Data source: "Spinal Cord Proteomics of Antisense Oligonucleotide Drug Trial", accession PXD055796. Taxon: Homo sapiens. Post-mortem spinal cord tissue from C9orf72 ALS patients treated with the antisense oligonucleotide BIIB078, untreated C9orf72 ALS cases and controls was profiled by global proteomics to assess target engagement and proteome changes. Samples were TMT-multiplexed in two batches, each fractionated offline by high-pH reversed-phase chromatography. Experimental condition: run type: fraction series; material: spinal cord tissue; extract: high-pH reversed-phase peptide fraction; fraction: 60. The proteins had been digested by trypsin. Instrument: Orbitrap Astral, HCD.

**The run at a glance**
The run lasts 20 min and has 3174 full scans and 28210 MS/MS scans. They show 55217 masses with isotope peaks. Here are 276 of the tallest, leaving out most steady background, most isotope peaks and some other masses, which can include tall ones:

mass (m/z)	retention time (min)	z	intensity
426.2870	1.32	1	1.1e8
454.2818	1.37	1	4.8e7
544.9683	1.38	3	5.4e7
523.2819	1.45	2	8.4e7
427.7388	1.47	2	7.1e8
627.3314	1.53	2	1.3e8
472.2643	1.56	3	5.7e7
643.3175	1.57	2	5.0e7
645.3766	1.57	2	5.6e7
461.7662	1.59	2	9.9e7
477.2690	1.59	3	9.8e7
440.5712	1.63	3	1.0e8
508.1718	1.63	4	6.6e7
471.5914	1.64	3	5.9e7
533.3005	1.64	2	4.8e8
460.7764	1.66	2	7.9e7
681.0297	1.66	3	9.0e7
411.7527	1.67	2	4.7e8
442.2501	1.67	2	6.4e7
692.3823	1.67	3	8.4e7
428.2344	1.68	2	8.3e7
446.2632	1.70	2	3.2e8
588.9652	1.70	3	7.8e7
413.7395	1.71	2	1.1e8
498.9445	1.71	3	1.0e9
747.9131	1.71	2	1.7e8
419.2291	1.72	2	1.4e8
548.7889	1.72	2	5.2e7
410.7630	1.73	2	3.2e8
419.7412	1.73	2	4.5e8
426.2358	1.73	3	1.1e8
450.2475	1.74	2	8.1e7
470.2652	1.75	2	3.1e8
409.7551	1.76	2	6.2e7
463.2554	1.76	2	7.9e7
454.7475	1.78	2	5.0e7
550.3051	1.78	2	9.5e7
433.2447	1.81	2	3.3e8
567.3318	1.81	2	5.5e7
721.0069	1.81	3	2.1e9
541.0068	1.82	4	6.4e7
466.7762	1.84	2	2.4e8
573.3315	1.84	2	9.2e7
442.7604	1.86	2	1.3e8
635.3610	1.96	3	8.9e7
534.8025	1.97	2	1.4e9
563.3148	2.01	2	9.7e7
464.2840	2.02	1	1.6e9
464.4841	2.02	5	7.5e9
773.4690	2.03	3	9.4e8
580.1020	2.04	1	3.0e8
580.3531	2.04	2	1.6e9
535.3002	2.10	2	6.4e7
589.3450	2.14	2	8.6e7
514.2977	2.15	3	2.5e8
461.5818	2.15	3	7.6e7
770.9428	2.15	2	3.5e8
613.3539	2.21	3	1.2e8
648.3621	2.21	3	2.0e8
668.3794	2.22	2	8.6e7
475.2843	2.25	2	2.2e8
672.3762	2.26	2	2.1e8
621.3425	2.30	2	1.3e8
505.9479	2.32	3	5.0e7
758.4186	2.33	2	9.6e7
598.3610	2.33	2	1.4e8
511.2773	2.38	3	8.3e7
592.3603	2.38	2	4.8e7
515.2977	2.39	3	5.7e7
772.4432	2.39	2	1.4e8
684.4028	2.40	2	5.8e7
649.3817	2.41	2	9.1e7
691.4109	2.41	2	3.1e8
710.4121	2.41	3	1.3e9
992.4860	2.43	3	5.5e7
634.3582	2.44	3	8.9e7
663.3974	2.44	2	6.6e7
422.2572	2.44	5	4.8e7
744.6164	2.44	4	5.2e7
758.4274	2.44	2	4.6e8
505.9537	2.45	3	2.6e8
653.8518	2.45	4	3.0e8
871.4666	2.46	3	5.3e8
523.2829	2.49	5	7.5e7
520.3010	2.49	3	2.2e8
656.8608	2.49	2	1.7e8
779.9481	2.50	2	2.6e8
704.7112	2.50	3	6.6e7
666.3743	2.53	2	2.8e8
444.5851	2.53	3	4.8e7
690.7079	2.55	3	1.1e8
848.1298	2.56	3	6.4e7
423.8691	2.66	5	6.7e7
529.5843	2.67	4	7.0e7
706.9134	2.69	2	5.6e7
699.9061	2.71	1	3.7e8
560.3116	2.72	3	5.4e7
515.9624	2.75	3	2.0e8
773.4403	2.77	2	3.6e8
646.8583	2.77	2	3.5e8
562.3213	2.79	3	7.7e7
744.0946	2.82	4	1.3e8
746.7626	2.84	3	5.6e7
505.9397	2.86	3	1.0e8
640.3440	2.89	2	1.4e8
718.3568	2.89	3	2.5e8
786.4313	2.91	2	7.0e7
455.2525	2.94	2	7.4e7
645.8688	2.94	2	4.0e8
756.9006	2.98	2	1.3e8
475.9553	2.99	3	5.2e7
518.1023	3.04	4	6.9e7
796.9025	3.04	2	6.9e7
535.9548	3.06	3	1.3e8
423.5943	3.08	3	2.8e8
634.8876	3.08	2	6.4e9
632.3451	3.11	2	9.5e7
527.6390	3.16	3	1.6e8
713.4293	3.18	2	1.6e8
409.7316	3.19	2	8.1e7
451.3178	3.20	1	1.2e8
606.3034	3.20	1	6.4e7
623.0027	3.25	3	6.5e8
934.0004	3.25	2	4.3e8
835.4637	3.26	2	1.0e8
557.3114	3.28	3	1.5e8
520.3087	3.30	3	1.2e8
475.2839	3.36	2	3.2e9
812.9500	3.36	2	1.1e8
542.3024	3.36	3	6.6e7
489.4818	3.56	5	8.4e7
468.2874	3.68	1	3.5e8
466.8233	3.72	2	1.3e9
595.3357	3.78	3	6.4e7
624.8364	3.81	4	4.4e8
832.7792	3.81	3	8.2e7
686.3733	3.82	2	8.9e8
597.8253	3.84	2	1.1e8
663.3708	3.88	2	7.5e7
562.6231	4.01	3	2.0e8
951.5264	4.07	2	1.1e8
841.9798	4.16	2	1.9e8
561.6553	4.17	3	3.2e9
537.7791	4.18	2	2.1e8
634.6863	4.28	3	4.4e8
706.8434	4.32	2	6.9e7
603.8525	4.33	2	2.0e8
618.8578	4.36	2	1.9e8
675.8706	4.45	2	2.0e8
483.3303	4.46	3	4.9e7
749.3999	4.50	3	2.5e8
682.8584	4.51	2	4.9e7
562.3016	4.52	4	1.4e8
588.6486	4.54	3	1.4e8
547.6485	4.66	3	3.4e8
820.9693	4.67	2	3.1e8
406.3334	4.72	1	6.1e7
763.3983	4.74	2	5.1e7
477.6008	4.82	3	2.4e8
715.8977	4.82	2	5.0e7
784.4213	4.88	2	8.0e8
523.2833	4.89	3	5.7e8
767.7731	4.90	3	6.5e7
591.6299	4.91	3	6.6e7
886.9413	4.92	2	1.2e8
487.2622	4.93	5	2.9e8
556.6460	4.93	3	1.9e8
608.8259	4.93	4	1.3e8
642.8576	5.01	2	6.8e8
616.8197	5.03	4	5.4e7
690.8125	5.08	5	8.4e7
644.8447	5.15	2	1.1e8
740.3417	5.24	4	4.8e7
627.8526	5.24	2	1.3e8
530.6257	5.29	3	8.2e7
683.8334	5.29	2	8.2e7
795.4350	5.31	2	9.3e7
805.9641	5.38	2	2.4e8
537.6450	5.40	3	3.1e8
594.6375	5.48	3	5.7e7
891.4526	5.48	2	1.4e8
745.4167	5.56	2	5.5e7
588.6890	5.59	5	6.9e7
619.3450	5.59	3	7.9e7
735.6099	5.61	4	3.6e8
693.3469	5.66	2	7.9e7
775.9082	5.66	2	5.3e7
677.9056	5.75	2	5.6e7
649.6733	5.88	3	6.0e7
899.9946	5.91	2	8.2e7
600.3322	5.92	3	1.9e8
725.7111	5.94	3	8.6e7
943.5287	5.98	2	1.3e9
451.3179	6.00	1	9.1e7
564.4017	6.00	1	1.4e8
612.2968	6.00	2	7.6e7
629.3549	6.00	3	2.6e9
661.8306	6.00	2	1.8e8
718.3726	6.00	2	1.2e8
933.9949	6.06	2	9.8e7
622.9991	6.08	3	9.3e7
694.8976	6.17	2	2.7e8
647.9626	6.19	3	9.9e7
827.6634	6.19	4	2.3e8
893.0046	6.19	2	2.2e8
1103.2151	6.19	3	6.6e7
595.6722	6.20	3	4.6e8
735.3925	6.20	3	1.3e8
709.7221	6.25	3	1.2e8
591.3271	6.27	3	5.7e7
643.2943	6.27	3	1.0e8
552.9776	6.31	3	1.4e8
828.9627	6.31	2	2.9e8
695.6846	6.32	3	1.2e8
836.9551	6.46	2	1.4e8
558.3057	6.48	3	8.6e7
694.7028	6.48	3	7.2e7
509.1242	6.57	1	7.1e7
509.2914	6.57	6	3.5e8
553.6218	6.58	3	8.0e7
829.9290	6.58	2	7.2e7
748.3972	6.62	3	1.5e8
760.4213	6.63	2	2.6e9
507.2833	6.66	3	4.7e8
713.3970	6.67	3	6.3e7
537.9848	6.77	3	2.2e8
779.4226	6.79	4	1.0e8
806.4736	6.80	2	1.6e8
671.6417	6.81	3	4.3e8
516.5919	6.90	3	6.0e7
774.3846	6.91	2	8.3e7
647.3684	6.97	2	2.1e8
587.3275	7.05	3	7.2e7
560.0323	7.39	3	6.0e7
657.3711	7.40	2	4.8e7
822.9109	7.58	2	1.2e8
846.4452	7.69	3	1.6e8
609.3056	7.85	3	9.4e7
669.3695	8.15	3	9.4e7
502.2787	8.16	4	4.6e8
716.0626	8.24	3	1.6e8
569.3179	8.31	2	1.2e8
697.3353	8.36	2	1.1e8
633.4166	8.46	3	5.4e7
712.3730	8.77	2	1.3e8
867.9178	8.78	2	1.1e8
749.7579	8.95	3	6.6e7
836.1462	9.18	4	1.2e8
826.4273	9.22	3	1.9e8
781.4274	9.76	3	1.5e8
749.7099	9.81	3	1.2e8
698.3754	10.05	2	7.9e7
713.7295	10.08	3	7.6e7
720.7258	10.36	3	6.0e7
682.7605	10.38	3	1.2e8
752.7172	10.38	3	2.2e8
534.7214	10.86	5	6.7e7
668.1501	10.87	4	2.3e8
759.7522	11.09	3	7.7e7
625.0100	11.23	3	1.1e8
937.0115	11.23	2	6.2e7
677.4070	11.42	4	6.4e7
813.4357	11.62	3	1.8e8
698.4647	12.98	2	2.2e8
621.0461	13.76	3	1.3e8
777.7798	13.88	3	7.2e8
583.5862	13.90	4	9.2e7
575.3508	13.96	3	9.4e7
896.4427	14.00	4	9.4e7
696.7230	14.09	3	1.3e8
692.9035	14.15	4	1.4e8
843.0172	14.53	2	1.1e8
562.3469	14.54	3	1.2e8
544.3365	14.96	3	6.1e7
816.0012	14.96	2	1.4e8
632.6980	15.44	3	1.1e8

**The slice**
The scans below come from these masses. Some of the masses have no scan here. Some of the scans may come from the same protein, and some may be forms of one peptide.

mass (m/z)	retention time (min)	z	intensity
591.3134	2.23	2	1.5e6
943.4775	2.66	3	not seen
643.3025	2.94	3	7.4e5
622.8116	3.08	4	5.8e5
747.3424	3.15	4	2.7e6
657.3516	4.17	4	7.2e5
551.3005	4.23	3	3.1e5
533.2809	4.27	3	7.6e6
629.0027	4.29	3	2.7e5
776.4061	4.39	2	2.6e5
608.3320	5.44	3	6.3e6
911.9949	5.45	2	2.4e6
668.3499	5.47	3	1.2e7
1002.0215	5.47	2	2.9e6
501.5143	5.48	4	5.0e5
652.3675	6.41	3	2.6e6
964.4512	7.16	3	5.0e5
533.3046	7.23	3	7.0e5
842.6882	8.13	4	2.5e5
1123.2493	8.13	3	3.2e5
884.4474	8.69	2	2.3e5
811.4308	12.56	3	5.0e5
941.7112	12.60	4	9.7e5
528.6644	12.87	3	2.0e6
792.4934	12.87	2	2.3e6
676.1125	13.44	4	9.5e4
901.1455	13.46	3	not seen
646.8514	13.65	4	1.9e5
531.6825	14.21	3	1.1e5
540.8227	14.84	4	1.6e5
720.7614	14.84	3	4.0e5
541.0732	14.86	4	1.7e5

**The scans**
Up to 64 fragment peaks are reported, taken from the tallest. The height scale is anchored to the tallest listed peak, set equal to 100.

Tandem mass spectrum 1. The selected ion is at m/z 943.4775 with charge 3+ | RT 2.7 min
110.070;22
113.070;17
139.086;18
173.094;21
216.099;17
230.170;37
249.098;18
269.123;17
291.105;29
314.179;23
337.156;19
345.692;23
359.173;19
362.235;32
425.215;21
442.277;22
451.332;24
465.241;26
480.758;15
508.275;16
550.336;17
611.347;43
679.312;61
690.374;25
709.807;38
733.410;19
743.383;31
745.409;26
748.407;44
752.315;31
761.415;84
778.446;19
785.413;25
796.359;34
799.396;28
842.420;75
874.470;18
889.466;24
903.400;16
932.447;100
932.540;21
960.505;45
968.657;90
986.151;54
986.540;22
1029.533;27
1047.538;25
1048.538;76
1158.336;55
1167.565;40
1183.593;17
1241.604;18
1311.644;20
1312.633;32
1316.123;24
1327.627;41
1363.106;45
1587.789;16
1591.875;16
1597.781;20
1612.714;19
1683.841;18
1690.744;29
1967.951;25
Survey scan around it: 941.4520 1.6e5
Matched peaks: 611.35 y2 +C[Carbamidomethyl]K[TMTpro] | 748.41 y3 +H | 1683.84 y14 | 842.42 y14^2 | 690.37 b4 | 761.42 b5 +A | 889.47 b6 +Q | 960.51 b7 +A | 1047.54 b8 +S | 1029.53 b8-H2O | 733.41 a5 | 110.07 immonium H | 1048.54 b8+i
Match: [TMTpro]-EAQGAQASPPPGSSGPGN[Deamidated]ALHC[Carbamidomethyl]K[TMTpro] isolated at M+1
Estimated probability: 80%
Alternatives: [TMTpro]-EAQGAQASPPPGSSGPGNALHC[Carbamidomethyl]K[TMTpro] isolated at M+2, probability 10%

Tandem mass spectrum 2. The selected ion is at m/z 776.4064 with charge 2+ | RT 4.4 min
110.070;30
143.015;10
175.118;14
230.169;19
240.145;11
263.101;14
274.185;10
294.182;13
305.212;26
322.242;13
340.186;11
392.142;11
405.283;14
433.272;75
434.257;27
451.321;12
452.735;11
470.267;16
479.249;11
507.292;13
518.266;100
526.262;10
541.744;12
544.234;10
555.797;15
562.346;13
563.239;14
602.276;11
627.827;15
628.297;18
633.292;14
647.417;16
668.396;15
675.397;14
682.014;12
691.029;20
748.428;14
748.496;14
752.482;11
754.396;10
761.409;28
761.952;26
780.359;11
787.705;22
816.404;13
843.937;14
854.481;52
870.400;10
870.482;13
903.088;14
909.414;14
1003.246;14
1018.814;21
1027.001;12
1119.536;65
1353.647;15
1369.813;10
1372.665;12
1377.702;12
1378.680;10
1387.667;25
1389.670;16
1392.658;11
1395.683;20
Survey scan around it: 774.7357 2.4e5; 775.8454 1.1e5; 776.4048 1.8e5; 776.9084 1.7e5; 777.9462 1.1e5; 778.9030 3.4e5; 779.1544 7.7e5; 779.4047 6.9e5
Matched peaks: 175.12 y1 +R | 518.27 y5 | 633.29 y6 +D | 780.36 y7 +F | 1119.54 y10 +PIE | 433.27 b1 +[TMTpro]-Q | 1377.70 b10 | 340.19 int PIE | 392.14 int EFD | 602.28 int PIEFD | 305.21 intact tag
Match: [TMTpro]-QPIEFDATGNR
Estimated probability: 99%

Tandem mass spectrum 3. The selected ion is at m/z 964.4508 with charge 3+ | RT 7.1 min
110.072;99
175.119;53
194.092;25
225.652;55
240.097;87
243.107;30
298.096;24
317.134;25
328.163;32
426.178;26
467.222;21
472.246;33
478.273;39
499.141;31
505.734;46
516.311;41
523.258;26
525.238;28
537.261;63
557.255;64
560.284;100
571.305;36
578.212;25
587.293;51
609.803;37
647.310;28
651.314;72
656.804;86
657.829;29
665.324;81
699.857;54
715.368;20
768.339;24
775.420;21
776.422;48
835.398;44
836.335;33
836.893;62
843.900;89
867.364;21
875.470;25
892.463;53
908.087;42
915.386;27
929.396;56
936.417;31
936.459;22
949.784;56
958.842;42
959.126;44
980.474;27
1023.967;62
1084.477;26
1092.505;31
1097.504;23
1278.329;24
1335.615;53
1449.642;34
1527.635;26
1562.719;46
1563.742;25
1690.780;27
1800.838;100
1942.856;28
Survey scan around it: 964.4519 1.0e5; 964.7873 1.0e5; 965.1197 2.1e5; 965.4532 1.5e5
Matched peaks: 175.12 y1 +R | 560.28 y5 | 1092.51 y9 | 1449.64 y12 +EDL | 1562.72 y13 +L | 1690.78 y14 +Q | 776.42 b4 | 936.46 b5 +C[Carbamidomethyl] | 537.26 b6^2 +H | 665.32 b8^2 +QQ | 843.90 b11^2 +LED | 1023.97 b14^2 +LC[Carbamidomethyl]S | 836.89 y14-H2O^2 | 1800.84 y15-H2O | 656.80 b8-NH3^2 | 835.40 b11-NH3^2 | 1942.86 b13-NH3 | 110.07 immonium H
Match: [TMTpro]-QQNTC[Carbamidomethyl]HQQLEDLC[Carbamidomethyl]SWVGQAER
Estimated probability: 99%

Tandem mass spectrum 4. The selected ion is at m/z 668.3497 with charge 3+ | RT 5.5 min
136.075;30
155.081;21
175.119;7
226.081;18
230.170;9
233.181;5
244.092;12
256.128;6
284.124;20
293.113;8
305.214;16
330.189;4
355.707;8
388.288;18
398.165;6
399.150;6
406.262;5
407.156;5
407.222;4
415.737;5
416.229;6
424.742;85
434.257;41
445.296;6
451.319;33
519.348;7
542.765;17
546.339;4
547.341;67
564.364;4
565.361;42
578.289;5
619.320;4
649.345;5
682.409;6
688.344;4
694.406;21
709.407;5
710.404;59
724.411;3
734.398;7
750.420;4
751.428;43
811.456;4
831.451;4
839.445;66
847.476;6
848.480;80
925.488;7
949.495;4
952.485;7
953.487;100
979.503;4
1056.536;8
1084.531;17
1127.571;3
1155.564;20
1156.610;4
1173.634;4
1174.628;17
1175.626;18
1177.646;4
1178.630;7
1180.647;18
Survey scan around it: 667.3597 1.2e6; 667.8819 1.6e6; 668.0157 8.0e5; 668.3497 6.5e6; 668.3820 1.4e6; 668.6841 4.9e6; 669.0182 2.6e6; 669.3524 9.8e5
Matched peaks: 451.32 y1 +K[TMTpro] | 565.36 y2 +N | 694.41 y3 +E | 751.43 y4 +G | 848.48 y5 +P | 424.74 y5^2 | 434.26 b1 +[TMTpro]-E | 547.34 b2 +I | 710.40 b3 +Y | 839.45 b4 +E | 953.49 b5 +N | 1084.53 b6 +M | 1155.56 b7 +A | 734.40 y4-NH3 | 831.45 y5-NH3 | 415.74 y5-H2O^2 | 416.23 y5-NH3^2 | 406.26 a1 | 519.35 a2 | 682.41 a3 | 811.46 a4 | 1056.54 a6 | 1127.57 a7 | 155.08 int PG | 226.08 int EN-H2O | 244.09 int EN | 284.12 int PGE | 293.11 int YE | 398.17 int PGEN | 407.16 int YEN | 136.08 immonium Y | 305.21 intact tag
Match: [TMTpro]-EIYENMAPGENK[TMTpro]
Estimated probability: 99%

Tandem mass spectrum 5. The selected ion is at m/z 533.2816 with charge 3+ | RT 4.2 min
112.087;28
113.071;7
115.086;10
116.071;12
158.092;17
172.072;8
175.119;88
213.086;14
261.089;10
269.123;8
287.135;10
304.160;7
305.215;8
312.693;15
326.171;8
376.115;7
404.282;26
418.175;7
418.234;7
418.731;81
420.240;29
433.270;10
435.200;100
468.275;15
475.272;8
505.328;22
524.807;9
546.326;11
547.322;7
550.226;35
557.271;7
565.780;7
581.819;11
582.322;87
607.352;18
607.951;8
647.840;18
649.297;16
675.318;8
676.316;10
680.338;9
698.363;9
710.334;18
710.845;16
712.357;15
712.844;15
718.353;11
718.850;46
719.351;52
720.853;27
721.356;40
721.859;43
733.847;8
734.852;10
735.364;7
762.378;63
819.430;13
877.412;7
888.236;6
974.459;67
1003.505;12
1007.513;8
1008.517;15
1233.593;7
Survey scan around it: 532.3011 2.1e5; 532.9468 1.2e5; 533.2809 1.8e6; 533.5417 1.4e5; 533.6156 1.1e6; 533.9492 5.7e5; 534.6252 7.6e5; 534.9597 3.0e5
Matched peaks: 175.12 y1 +R | 304.16 y2 +E | 435.20 y3 +M | 550.23 y4 +D | 649.30 y5 +V | 762.38 y6 +L | 877.41 y7 +D | 974.46 y8 +P | 565.78 y9^2 +R | 468.28 b1 +[TMTpro]-Y | 312.69 b2^2 +R | 418.73 b4^2 +PD | 475.27 b5^2 +L | 524.81 b6^2 +V | 582.32 b7^2 +D | 647.84 b8^2 +M | 712.36 b9^2 +E | 158.09 y1-NH3 | 287.14 y2-NH3 | 418.18 y3-NH3 | 557.27 y9-NH3^2 | 607.35 b2-NH3 | 819.43 b4-NH3 | 213.09 int PD | 261.09 int ME | 326.17 int PDL | 376.12 int DME | 112.09 immonium R-NH3 | 305.22 intact tag
Match: [TMTpro]-YRPDLVDMER
Estimated probability: 99%

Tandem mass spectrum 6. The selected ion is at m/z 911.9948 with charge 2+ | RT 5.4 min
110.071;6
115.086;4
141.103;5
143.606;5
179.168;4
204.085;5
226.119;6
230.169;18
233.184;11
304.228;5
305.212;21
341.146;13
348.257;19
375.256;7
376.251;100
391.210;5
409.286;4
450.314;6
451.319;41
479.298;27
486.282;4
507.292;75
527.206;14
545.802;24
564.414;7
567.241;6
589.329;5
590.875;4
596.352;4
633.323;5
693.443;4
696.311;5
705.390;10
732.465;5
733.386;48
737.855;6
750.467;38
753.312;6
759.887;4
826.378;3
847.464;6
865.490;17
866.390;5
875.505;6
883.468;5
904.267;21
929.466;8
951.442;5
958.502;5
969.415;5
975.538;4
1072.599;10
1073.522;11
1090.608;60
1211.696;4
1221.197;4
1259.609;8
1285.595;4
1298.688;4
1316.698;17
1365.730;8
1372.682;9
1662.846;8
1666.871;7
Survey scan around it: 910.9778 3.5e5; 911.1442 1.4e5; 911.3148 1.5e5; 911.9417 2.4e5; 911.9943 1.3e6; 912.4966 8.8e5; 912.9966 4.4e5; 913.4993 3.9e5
Matched peaks: 451.32 y1 +K[TMTpro] | 564.41 y2 +L | 693.44 y3 +E | 750.47 y4 +G | 865.49 y5 +D | 1090.61 y7 +PQ | 545.80 y7^2 | 1316.70 y9 +PE | 376.25 b1 +[TMTpro]-A | 507.29 b2 +M | 733.39 b4 +PE | 958.50 b6 +PQ | 1073.52 b7 +D | 1259.61 b9 +GE | 1372.68 b10 +L | 732.47 y4-H2O | 975.54 y6-H2O | 1072.60 y7-H2O | 1298.69 y9-H2O | 348.26 a1 | 479.30 a2 | 705.39 a4 | 226.12 int PQ | 341.15 int PQD | 527.21 int PQDGE | 567.24 int PEPQD | 305.21 intact tag
Match: [TMTpro]-AMPEPQDGELK[TMTpro]
Estimated probability: 99%

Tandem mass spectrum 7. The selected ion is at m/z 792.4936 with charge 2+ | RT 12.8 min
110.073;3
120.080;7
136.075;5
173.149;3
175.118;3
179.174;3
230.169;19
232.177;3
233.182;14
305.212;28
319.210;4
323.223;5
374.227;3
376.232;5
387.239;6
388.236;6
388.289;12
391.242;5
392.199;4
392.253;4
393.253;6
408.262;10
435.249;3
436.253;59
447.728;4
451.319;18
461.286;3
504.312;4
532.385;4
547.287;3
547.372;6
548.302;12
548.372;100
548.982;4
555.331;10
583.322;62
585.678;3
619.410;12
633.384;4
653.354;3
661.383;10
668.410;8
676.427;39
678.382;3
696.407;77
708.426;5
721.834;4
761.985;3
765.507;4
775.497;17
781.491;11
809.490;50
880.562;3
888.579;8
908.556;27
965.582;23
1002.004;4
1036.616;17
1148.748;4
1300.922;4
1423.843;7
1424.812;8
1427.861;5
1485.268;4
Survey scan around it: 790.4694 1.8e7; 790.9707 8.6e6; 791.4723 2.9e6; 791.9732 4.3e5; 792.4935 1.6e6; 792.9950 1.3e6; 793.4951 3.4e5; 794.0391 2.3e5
Matched peaks: 451.32 y1 +K[TMTpro] | 548.37 y2 +P | 619.41 y3 +A | 676.43 y4 +G | 775.50 y5 +V | 888.58 y6 +L | 436.25 b1 +[TMTpro]-M | 583.32 b2 +F | 696.41 b3 +L | 809.49 b4 +L | 908.56 b5 +V | 965.58 b6 +G | 1036.62 b7 +A | 408.26 a1 | 555.33 a2 | 668.41 a3 | 781.49 a4 | 880.56 a5 | 120.08 immonium F | 305.21 intact tag
Match: [TMTpro]-MFLLVGAPK[TMTpro]
Estimated probability: 99%

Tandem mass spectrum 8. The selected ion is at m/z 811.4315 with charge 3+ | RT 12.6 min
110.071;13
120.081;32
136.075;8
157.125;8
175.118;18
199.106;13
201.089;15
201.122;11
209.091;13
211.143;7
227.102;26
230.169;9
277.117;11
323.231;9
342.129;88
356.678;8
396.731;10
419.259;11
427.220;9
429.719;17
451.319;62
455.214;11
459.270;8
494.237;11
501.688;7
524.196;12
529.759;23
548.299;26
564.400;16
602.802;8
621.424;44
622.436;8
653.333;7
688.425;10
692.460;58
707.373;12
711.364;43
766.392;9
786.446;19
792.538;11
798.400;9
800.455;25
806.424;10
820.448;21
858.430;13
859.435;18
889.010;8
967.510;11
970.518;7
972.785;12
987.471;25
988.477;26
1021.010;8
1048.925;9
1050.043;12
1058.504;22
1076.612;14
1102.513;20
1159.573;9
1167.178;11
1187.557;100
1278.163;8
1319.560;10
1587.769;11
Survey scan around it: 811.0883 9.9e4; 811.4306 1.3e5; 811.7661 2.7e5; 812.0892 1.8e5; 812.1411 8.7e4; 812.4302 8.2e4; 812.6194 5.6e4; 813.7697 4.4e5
Matched peaks: 451.32 y1 +K[TMTpro] | 564.40 y2 +I | 621.42 y3 +G | 692.46 y4 +A | 419.26 b1 +[TMTpro]-N | 548.30 b2 +E | 711.36 b3 +Y | 858.43 b4 +F | 987.47 b5 +E | 1058.50 b6 +A | 1187.56 b7 +E | 342.13 int PED | 455.21 int PEDL | 120.08 immonium F | 136.08 immonium Y | 988.48 b5+i
Match: [TMTpro]-NEYFEAEPEDLVAGIK[TMTpro]
Estimated probability: 99%
Likely also present: [TMTpro]-TPM[Oxidation]GIVLDALEQQEEGINR, charge 3, m/z 811.76; its peaks: 175.12 y1 | 459.27 y4 | 707.37 b4 | 820.45 b5 | 1102.51 y9

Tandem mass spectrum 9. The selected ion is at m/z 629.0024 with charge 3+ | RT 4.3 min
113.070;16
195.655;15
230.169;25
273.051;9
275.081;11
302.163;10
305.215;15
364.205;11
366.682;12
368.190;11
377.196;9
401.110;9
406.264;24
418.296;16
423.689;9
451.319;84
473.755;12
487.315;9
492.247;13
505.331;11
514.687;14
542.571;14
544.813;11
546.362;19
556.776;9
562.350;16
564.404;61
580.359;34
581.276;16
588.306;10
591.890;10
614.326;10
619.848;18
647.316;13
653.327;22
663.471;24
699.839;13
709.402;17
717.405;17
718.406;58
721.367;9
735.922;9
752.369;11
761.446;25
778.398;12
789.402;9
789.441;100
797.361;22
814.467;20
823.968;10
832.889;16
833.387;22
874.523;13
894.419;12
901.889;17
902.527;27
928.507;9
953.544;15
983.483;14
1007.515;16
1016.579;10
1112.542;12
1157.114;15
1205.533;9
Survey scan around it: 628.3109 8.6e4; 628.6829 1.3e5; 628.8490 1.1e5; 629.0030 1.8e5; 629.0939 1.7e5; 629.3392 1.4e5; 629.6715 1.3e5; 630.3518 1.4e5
Matched peaks: 451.32 y1 +K[TMTpro] | 580.36 y2 +E | 709.40 y3 +E | 983.48 y5 +NC[Carbamidomethyl] | 492.25 y5^2 | 418.30 b1 +[TMTpro]-I | 546.36 b2 +Q | 718.41 b4 +N[Deamidated]G | 789.44 b5 +A | 902.53 b6 +L | 1016.58 b7 +N | 562.35 y2-H2O | 761.45 a5 | 305.22 intact tag
Match: [TMTpro]-IQN[Deamidated]GALNC[Carbamidomethyl]EEK[TMTpro]
Estimated probability: 95%

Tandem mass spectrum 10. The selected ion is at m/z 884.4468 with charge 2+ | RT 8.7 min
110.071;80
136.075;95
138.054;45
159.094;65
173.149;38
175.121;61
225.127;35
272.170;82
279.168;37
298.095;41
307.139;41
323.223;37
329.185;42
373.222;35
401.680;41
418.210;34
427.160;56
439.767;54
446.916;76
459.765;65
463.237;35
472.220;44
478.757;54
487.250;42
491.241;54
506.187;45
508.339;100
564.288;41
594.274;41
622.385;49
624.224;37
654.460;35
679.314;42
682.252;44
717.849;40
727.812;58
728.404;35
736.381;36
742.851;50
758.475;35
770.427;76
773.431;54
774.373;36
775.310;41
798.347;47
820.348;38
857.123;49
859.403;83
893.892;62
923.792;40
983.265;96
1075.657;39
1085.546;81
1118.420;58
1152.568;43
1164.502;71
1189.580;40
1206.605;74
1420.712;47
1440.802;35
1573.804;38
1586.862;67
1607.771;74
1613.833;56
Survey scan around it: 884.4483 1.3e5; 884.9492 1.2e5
Matched peaks: 175.12 y1 +R | 272.17 y2 +P | 773.43 b4
Match: [TMTpro]-EEPLMSAFASEPR
Estimated probability: 90%

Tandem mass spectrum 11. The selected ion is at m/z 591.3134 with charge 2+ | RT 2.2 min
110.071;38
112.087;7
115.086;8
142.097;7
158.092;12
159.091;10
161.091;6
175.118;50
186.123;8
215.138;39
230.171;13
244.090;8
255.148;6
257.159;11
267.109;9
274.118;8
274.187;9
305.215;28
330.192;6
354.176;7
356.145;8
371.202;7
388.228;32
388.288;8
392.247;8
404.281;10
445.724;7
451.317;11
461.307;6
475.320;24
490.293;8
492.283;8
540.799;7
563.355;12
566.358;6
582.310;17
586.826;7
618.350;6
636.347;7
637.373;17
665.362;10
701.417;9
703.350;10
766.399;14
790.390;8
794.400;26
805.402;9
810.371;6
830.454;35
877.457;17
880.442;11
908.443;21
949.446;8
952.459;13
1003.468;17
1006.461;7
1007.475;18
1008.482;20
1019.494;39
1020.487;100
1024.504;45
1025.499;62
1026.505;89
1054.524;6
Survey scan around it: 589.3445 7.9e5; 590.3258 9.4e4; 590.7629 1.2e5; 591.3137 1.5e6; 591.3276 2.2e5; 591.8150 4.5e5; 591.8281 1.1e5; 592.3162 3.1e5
Matched peaks: 175.12 y1 +R | 274.19 y2 +V | 388.23 y3 +N | 703.35 y5 +WE | 790.39 y6 +S | 392.25 b1 +[TMTpro]-S | 665.36 b3 +SW | 794.40 b4 +E | 908.44 b5 +N | 158.09 y1-NH3 | 257.16 y2-NH3 | 371.20 y3-NH3 | 637.37 a3 | 880.44 a5 | 582.31 precursor-H2O^2 | 112.09 immonium R-NH3 | 159.09 immonium W | 305.22 intact tag
Match: [TMTpro]-SSWENVR
Estimated probability: 99%

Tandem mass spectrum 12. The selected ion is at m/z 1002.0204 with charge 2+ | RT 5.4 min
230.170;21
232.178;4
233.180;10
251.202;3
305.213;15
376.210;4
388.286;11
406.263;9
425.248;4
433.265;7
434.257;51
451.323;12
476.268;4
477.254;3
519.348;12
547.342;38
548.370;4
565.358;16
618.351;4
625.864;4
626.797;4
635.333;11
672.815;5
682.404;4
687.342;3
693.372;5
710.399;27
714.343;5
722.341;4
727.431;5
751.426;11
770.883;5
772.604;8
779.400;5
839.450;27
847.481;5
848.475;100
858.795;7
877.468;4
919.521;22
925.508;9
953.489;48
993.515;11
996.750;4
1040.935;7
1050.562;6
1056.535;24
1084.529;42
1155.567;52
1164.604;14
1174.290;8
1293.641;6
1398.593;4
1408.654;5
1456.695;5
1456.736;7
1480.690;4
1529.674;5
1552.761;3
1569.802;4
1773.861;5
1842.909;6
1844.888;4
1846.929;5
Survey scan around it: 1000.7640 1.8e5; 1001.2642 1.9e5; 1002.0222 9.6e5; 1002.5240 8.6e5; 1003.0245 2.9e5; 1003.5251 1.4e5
Same neutral mass as scan 4, at another charge and at about the same time. The peaks in common include scan 4's b4, b5, b6, b7, y1, y2, y4 and y5.
Matched peaks: 451.32 y1 +K[TMTpro] | 565.36 y2 +N | 751.43 y4 +GE | 848.48 y5 +P | 919.52 y6 +A | 1050.56 y7 +M | 1164.60 y8 +N | 1293.64 y9 +E | 1456.70 y10 +Y | 1569.80 y11 +I | 434.26 b1 +[TMTpro]-E | 547.34 b2 +I | 710.40 b3 +Y | 839.45 b4 +E | 953.49 b5 +N | 1084.53 b6 +M | 1155.57 b7 +A | 1552.76 y11-NH3 | 406.26 a1 | 519.35 a2 | 682.40 a3 | 1056.54 a6 | 993.52 precursor-NH3^2 | 305.21 intact tag
Match: [TMTpro]-EIYENMAPGENK[TMTpro]
Estimated probability: 99%

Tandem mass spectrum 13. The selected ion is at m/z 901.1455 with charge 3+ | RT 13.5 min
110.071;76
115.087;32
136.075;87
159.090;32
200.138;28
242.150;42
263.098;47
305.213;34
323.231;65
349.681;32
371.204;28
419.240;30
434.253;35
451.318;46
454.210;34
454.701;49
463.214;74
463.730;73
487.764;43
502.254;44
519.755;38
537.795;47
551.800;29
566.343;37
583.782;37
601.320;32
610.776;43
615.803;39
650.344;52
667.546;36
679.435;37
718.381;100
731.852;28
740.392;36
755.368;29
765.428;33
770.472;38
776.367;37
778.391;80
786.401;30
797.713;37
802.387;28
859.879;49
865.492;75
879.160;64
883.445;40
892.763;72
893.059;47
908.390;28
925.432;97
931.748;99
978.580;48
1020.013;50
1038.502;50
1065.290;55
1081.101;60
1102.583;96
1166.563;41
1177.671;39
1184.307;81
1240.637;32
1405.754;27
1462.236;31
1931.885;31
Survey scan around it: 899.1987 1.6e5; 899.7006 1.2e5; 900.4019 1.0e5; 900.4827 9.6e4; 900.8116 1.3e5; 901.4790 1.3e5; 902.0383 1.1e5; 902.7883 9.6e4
Matched peaks: 451.32 y1 +K[TMTpro] | 566.34 y2 +D | 679.44 y3 +L | 865.49 y5 +GE | 978.58 y6 +L | 434.25 b1 +[TMTpro]-E | 650.34 b3 +TD | 778.39 b4 +Q | 925.43 b5 +M[Oxidation] | 1038.50 b6 +L | 1166.56 b7 +Q | 908.39 b5-NH3 | 305.21 intact tag
Match: [TMTpro]-ETDQM[Oxidation]LQVLQESLGELDK[TMTpro] isolated at M+1
Estimated probability: 99%

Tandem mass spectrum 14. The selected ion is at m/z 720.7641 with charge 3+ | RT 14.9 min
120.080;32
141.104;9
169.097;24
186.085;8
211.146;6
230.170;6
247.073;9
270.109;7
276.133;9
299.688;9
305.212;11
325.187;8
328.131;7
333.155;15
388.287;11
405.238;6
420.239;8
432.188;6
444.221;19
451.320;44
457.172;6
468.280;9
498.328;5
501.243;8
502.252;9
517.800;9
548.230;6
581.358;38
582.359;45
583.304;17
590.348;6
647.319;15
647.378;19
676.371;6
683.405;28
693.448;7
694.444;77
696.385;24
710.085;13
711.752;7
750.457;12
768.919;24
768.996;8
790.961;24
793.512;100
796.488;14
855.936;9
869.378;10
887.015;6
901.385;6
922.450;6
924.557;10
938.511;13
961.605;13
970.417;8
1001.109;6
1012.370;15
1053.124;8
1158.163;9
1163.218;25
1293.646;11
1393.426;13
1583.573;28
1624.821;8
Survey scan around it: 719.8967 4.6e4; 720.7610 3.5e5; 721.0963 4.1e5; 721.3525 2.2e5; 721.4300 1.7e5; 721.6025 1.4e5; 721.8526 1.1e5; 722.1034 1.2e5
Matched peaks: 451.32 y1 +K[TMTpro] | 582.36 y2 +M | 683.41 y3 +T | 796.49 y4 +L | 924.56 y6 +GA | 468.28 b1 +[TMTpro]-Y | 581.36 b2 +L | 694.44 b3 +L | 793.51 b4 +V | 961.61 b6 +PA | 517.80 y7-H2O^2 | 169.10 int PA | 186.09 int QG | 276.13 int FQ | 333.16 int FQG | 444.22 int PAFQ | 501.24 int PAFQG | 120.08 immonium F | 305.21 intact tag
Match: [TMTpro]-YLLVPAFQGALTMK[TMTpro]
Estimated probability: 99%

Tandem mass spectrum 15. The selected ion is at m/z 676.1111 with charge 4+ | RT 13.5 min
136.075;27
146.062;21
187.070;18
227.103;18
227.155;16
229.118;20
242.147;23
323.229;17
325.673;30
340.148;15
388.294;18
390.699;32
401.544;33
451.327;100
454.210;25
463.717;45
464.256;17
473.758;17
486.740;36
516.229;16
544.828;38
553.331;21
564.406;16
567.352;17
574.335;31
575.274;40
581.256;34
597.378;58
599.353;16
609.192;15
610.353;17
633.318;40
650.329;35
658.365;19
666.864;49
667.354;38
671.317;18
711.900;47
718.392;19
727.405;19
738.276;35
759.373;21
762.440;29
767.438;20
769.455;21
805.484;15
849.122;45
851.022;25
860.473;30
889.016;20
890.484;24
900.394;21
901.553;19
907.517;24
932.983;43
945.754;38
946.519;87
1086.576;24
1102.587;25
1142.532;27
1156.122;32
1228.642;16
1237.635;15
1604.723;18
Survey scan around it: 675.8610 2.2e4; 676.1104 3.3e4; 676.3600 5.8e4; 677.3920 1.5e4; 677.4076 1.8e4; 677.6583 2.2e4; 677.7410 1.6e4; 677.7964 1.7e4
Matched peaks: 451.33 y1 +K[TMTpro] | 718.39 y10^2 | 650.33 b3 +[TMTpro]-ETD
Match: [TMTpro]-ETDQM[Oxidation]LQVLQESLGELDK[TMTpro] isolated at M+1
Estimated probability: 25%

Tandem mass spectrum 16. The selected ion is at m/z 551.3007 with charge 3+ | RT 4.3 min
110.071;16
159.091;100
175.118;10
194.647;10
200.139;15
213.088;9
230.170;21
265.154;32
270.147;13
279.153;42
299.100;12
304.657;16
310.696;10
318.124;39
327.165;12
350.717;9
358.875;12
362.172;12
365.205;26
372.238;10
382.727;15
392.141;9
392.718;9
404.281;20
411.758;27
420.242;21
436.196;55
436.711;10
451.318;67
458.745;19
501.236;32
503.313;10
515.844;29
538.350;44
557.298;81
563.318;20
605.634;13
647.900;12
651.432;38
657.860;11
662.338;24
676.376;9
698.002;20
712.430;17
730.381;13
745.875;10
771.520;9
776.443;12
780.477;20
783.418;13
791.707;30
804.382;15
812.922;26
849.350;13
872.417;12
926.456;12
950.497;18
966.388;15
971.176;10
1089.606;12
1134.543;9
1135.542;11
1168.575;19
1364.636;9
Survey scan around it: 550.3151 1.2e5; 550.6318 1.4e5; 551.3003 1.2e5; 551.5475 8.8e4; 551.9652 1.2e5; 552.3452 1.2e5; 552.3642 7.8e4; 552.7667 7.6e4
Matched peaks: 451.32 y1 +K[TMTpro] | 538.35 y2 +S | 651.43 y3 +L | 780.48 y4 +E | 420.24 b1 +[TMTpro]-N[Deamidated] | 557.30 b2 +H | 279.15 b2^2 | 872.42 b4 +WE | 436.71 b4^2 | 501.24 b5^2 +E | 270.15 b2-H2O^2 | 110.07 immonium H | 159.09 immonium W
Match: [TMTpro]-N[Deamidated]HWEELSK[TMTpro]
Estimated probability: 99%

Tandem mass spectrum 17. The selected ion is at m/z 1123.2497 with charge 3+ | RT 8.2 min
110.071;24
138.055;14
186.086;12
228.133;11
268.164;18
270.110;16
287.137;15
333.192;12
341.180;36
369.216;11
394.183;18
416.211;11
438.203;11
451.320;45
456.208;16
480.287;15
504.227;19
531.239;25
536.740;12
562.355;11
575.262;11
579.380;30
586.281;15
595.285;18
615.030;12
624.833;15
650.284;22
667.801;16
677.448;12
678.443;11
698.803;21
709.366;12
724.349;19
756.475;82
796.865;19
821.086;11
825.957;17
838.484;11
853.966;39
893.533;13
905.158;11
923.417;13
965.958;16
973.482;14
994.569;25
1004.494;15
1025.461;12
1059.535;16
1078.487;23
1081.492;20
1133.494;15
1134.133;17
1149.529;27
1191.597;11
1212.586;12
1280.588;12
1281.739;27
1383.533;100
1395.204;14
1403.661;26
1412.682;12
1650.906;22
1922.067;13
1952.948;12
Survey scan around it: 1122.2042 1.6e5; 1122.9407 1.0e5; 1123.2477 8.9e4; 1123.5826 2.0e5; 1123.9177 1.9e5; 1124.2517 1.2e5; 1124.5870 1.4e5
Matched peaks: 451.32 y1 +K[TMTpro] | 579.38 y2 +Q | 678.44 y3 +V | 893.53 y5 +SQ | 994.57 y6 +T | 1281.74 y9 +SLS | 853.97 y14^2 | 394.18 b3 +QQH | 504.23 b8^2 | 1078.49 b9 +A | 1149.53 b10 +A | 575.26 b10^2 | 667.80 b12^2 +QG | 724.35 b13^2 +I | 1395.20 b27^2 | 562.36 y2-NH3 | 531.24 b9-NH3^2 | 270.11 int PGD | 369.22 int LTGP | 416.21 int TSQV | 456.21 int PGDVS | 110.07 immonium H
Match: QQHEQLNEAAQGILTGPGDVSLSTSQVQK[TMTpro]
Estimated probability: 90%

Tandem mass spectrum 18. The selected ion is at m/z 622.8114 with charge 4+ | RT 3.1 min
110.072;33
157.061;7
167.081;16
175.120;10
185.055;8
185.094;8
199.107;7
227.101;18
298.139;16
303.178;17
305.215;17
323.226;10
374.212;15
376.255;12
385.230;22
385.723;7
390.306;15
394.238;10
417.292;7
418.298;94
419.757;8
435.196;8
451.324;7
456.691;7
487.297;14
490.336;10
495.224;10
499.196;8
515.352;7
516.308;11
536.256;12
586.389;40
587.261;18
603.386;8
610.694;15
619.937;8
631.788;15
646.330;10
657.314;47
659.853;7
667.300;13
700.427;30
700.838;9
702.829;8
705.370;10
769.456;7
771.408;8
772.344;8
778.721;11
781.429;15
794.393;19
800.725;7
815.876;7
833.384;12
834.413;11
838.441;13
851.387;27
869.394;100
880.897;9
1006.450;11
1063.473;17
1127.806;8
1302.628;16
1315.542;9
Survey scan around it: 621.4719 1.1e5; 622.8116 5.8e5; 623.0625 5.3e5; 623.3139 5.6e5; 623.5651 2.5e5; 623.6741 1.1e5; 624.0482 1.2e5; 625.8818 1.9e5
Matched peaks: 175.12 y1 +R | 657.31 y6 | 772.34 y7 +D | 869.39 y8 +P | 435.20 y8^2 | 1006.45 y9 +H | 1063.47 y10 +G | 631.79 y12^2 +AQ | 667.30 y13^2 +A | 702.83 y14^2 +A | 851.39 y17^2 +PEA | 418.30 b1 +[TMTpro]-L | 515.35 b2 +P | 586.39 b3 +A | 700.43 b4 +N | 587.26 y11-H2O^2 | 769.46 b5-H2O | 390.31 a1 | 199.11 int PE-CO | 227.10 int PE | 298.14 int PEA | 110.07 immonium H | 305.22 intact tag
Match: [TMTpro]-LPANSPEAAAAQGHPDGPC[Carbamidomethyl]APR
Estimated probability: 99%

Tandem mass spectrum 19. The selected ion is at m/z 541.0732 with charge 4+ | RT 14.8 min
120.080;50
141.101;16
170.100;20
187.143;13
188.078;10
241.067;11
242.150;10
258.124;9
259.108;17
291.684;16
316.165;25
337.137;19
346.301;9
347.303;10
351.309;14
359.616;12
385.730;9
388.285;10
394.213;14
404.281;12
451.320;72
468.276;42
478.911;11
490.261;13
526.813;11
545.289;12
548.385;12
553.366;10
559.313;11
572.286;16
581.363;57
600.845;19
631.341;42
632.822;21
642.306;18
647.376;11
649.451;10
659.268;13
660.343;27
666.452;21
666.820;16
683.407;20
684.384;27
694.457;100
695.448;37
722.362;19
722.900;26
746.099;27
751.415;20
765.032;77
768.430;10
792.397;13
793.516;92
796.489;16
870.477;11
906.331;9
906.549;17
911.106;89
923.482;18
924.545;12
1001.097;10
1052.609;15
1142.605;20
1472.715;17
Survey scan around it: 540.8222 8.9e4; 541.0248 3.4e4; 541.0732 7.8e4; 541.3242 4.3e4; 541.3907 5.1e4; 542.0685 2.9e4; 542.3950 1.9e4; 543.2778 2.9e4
Matched peaks: 451.32 y1 +K[TMTpro] | 291.68 y2^2 +M | 683.41 y3 +T | 796.49 y4 +L | 924.55 y6 +GA | 1052.61 y7 +Q | 526.81 y7^2 | 684.38 y10^2 +PAF | 468.28 b1 +[TMTpro]-Y | 581.36 b2 +L | 694.46 b3 +L | 793.52 b4 +V | 906.55 y6-H2O | 553.37 a2 | 666.45 a3 | 242.15 int GAL | 316.17 int PAF | 572.29 int PAFQGA | 120.08 immonium F
Match: [TMTpro]-YLLVPAFQGALTMK[TMTpro] isolated at M+1
Estimated probability: 99%

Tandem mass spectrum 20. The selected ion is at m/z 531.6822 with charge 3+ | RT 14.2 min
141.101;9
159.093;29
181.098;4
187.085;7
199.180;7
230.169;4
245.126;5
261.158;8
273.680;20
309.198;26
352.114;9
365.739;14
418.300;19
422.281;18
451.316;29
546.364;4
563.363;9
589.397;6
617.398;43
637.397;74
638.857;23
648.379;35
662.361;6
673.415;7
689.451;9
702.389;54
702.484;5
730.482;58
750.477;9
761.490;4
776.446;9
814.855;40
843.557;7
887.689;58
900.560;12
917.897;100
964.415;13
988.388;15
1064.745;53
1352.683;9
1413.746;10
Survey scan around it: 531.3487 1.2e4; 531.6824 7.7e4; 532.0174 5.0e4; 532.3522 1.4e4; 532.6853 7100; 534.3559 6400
Matched peaks: 451.32 y1 +K[TMTpro] | 637.40 y2 +W | 750.48 y3 +L | 546.36 b2 +[TMTpro]-QL | 617.40 b3 +A | 730.48 b4 +L | 843.56 b5 +L | 589.40 a3 | 702.48 a4 | 159.09 immonium W
Match: [TMTpro]-QLALLLWK[TMTpro]
Estimated probability: 95%

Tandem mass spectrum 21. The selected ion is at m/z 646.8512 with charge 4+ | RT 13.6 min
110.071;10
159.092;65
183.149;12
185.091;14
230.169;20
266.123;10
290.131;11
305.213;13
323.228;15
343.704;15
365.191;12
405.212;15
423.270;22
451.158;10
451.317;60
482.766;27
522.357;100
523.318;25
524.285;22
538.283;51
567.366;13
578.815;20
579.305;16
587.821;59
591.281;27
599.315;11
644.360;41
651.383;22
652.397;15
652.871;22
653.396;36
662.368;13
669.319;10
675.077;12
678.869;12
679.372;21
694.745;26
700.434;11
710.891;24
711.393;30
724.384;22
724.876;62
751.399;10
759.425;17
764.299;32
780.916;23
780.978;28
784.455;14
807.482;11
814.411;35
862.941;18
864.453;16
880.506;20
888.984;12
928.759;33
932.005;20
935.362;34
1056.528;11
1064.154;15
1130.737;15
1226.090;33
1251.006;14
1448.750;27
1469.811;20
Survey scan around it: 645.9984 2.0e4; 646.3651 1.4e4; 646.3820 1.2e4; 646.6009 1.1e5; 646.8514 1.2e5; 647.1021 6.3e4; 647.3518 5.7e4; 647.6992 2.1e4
Matched peaks: 451.32 y1 +K[TMTpro] | 522.36 y2 +A | 653.40 y3 +M | 711.39 b3 +[TMTpro]-MFQ | 538.28 b6^2 +VHQ | 587.82 b7^2 +V | 644.36 b8^2 +L | 724.38 b9^2 +C[Carbamidomethyl] | 780.92 b10^2 +I | 578.82 b7-H2O^2 | 579.31 b7-NH3^2 | 864.45 b12-NH3^2 | 365.19 int QVH | 110.07 immonium H | 159.09 immonium W | 305.21 intact tag
Match: [TMTpro]-MFQVHQVLC[Carbamidomethyl]IPSWMAK[TMTpro] isolated at M+1
Estimated probability: 99%

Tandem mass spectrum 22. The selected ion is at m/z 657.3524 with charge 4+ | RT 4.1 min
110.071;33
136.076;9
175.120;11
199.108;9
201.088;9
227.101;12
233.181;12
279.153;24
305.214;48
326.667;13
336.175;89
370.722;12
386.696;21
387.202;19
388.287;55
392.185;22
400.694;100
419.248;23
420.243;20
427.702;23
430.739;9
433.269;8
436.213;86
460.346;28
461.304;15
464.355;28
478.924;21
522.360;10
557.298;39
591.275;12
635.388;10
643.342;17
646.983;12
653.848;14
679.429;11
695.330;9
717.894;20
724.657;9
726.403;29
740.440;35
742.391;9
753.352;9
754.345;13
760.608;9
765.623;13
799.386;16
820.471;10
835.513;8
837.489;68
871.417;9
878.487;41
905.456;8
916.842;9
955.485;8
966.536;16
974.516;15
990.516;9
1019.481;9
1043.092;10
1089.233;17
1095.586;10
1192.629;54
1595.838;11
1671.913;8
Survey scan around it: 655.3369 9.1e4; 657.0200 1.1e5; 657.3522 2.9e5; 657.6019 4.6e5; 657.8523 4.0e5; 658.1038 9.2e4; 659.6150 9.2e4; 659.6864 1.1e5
Matched peaks: 175.12 y1 +R | 740.44 y6 | 370.72 y6^2 | 837.49 y7 +P | 419.25 y7^2 | 966.54 y8 +E | 1095.59 y9 +E | 1192.63 y10 +P | 878.49 y12^2 +MK[TMTpro] | 420.24 b1 +[TMTpro]-D | 557.30 b2 +H | 279.15 b2^2 | 336.18 b3^2 +N | 400.69 b4^2 +E | 871.42 b5 +A | 436.21 b5^2 | 717.89 b7^2 +MK[TMTpro] | 478.92 b7^3 | 820.47 y7-NH3 | 392.19 b4-NH3^2 | 427.70 b5-NH3^2 | 643.34 a3 | 199.11 int PE-CO | 201.09 int EA | 227.10 int PE | 635.39 int AMK[TMTpro] | 110.07 immonium H | 305.21 intact tag
Match: [TMTpro]-DHNEAMK[TMTpro]PEEPPQNLLR
Estimated probability: 99%

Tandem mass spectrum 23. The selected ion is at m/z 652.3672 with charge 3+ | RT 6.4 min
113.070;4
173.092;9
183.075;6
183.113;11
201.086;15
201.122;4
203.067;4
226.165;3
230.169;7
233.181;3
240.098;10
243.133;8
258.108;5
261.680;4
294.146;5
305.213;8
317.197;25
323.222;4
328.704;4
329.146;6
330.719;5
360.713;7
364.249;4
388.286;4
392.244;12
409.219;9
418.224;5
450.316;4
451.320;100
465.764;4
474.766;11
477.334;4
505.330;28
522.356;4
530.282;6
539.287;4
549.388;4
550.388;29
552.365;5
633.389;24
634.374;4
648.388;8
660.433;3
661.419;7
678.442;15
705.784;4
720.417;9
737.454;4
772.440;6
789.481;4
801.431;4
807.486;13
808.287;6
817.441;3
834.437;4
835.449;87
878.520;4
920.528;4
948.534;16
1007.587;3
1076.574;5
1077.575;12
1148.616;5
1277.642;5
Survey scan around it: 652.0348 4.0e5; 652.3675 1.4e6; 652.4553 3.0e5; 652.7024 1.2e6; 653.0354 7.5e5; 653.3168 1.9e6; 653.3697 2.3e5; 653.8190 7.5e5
Matched peaks: 451.32 y1 +K[TMTpro] | 226.17 y1^2 | 550.39 y2 +V | 678.44 y3 +Q | 807.49 y4 +E | 878.52 y5 +A | 1007.59 y6 +E | 392.24 b1 +[TMTpro]-S | 505.33 b2 +L | 633.39 b3 +Q | 720.42 b4 +S | 835.45 b5 +D | 948.53 b6 +L | 1077.58 b7 +E | 1148.62 b8 +A | 1277.64 b9 +E | 660.43 y3-H2O | 661.42 y3-NH3 | 789.48 y4-H2O | 817.44 b5-H2O | 364.25 a1 | 477.33 a2 | 173.09 int EA-CO | 183.08 int EA-H2O | 201.09 int EA | 203.07 int SD | 240.10 int EQ-H2O | 243.13 int LE | 258.11 int EQ | 329.15 int AEQ | 305.21 intact tag
Match: [TMTpro]-SLQSDLEAEQVK[TMTpro]
Estimated probability: 99%

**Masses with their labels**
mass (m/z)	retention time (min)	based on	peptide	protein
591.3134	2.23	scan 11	[TMTpro]-SSWENVR	MROH1
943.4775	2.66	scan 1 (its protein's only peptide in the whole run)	[TMTpro]-EAQGAQASPPPGSSGPGN[Deamidated]ALHC[Carbamidomethyl]K[TMTpro] isolated at M+1 (uncertain)	SLC6A5 (rests on one peptide)
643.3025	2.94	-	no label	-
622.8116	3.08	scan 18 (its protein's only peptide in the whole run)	[TMTpro]-LPANSPEAAAAQGHPDGPC[Carbamidomethyl]APR	SLC6A5 (rests on one peptide)
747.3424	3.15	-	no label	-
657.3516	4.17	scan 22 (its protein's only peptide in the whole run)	[TMTpro]-DHNEAMK[TMTpro]PEEPPQNLLR	PCMTD1 (rests on one peptide)
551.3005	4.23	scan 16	[TMTpro]-N[Deamidated]HWEELSK[TMTpro]	MACF1
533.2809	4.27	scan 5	[TMTpro]-YRPDLVDMER	MACF1
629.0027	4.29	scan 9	[TMTpro]-IQN[Deamidated]GALNC[Carbamidomethyl]EEK[TMTpro]	MACF1
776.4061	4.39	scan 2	[TMTpro]-QPIEFDATGNR	ITGAV
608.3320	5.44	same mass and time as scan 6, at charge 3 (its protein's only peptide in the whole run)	[TMTpro]-AMPEPQDGELK[TMTpro]	VAT1L (rests on one peptide)
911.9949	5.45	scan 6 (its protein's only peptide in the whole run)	[TMTpro]-AMPEPQDGELK[TMTpro]	VAT1L (rests on one peptide)
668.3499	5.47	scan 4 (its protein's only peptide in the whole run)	[TMTpro]-EIYENMAPGENK[TMTpro]	PSMD2 (rests on one peptide)
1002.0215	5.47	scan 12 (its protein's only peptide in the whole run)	[TMTpro]-EIYENMAPGENK[TMTpro]	PSMD2 (rests on one peptide)
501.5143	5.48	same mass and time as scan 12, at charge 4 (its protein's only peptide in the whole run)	[TMTpro]-EIYENMAPGENK[TMTpro]	PSMD2 (rests on one peptide)
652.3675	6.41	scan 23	[TMTpro]-SLQSDLEAEQVK[TMTpro]	UTRN
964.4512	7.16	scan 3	[TMTpro]-QQNTC[Carbamidomethyl]HQQLEDLC[Carbamidomethyl]SWVGQAER	MACF1
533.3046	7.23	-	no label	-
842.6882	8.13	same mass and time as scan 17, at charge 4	QQHEQLNEAAQGILTGPGDVSLSTSQVQK[TMTpro]	MACF1
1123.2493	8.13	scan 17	QQHEQLNEAAQGILTGPGDVSLSTSQVQK[TMTpro]	MACF1
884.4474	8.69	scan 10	[TMTpro]-EEPLMSAFASEPR	RPAP1
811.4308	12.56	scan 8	[TMTpro]-NEYFEAEPEDLVAGIK[TMTpro]	ABCA3
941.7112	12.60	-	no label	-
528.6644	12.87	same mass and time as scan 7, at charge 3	[TMTpro]-MFLLVGAPK[TMTpro]	ITGAV
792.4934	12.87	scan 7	[TMTpro]-MFLLVGAPK[TMTpro]	ITGAV
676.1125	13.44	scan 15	[TMTpro]-ETDQM[Oxidation]LQVLQESLGELDK[TMTpro] isolated at M+1 (only a guess)	UTRN, if the peptide is right
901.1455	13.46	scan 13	[TMTpro]-ETDQM[Oxidation]LQVLQESLGELDK[TMTpro] isolated at M+1	UTRN
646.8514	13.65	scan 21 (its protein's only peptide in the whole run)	[TMTpro]-MFQVHQVLC[Carbamidomethyl]IPSWMAK[TMTpro] isolated at M+1	UBAC2 (rests on one peptide)
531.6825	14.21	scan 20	[TMTpro]-QLALLLWK[TMTpro]	ABCA3
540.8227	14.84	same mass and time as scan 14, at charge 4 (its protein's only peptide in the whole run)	[TMTpro]-YLLVPAFQGALTMK[TMTpro]	IGBP1 (rests on one peptide)
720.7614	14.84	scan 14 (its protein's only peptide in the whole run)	[TMTpro]-YLLVPAFQGALTMK[TMTpro]	IGBP1 (rests on one peptide)
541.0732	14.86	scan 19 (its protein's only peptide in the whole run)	[TMTpro]-YLLVPAFQGALTMK[TMTpro] isolated at M+1	IGBP1 (rests on one peptide)

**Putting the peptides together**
- Scans 1 and 18: 2 peptides of Sodium- and chloride-dependent glycine transporter 2 (SLC6A5, Q9Y345). These scans cover residues 12-33 and 99-121 of its 797 residues.
- Scans 2 and 7: 2 peptides of Integrin alpha-V (ITGAV, P06756). These scans cover residues 64-72 and 98-108 of its 1048 residues.
- Scans 3, 5, 9, 16 and 17: 5 peptides of Microtubule-actin cross-linking factor 1, isoforms 1/2/3/4/5 (MACF1, Q9UPN3). These scans cover residues 236-245, 436-446, 3615-3635, 4632-4660 and 4887-4894 of its 7388 residues.
- Scans 8 and 20: 2 peptides of Phospholipid-transporting ATPase ABCA3 (ABCA3, Q99758). These scans cover residues 6-13 and 516-531 of its 1704 residues.
- Scans 13 and 23: 2 peptides of Utrophin (UTRN, P46939). These scans cover residues 465-476 and 1341-1358 of its 3433 residues. Scan 15 may belong here too.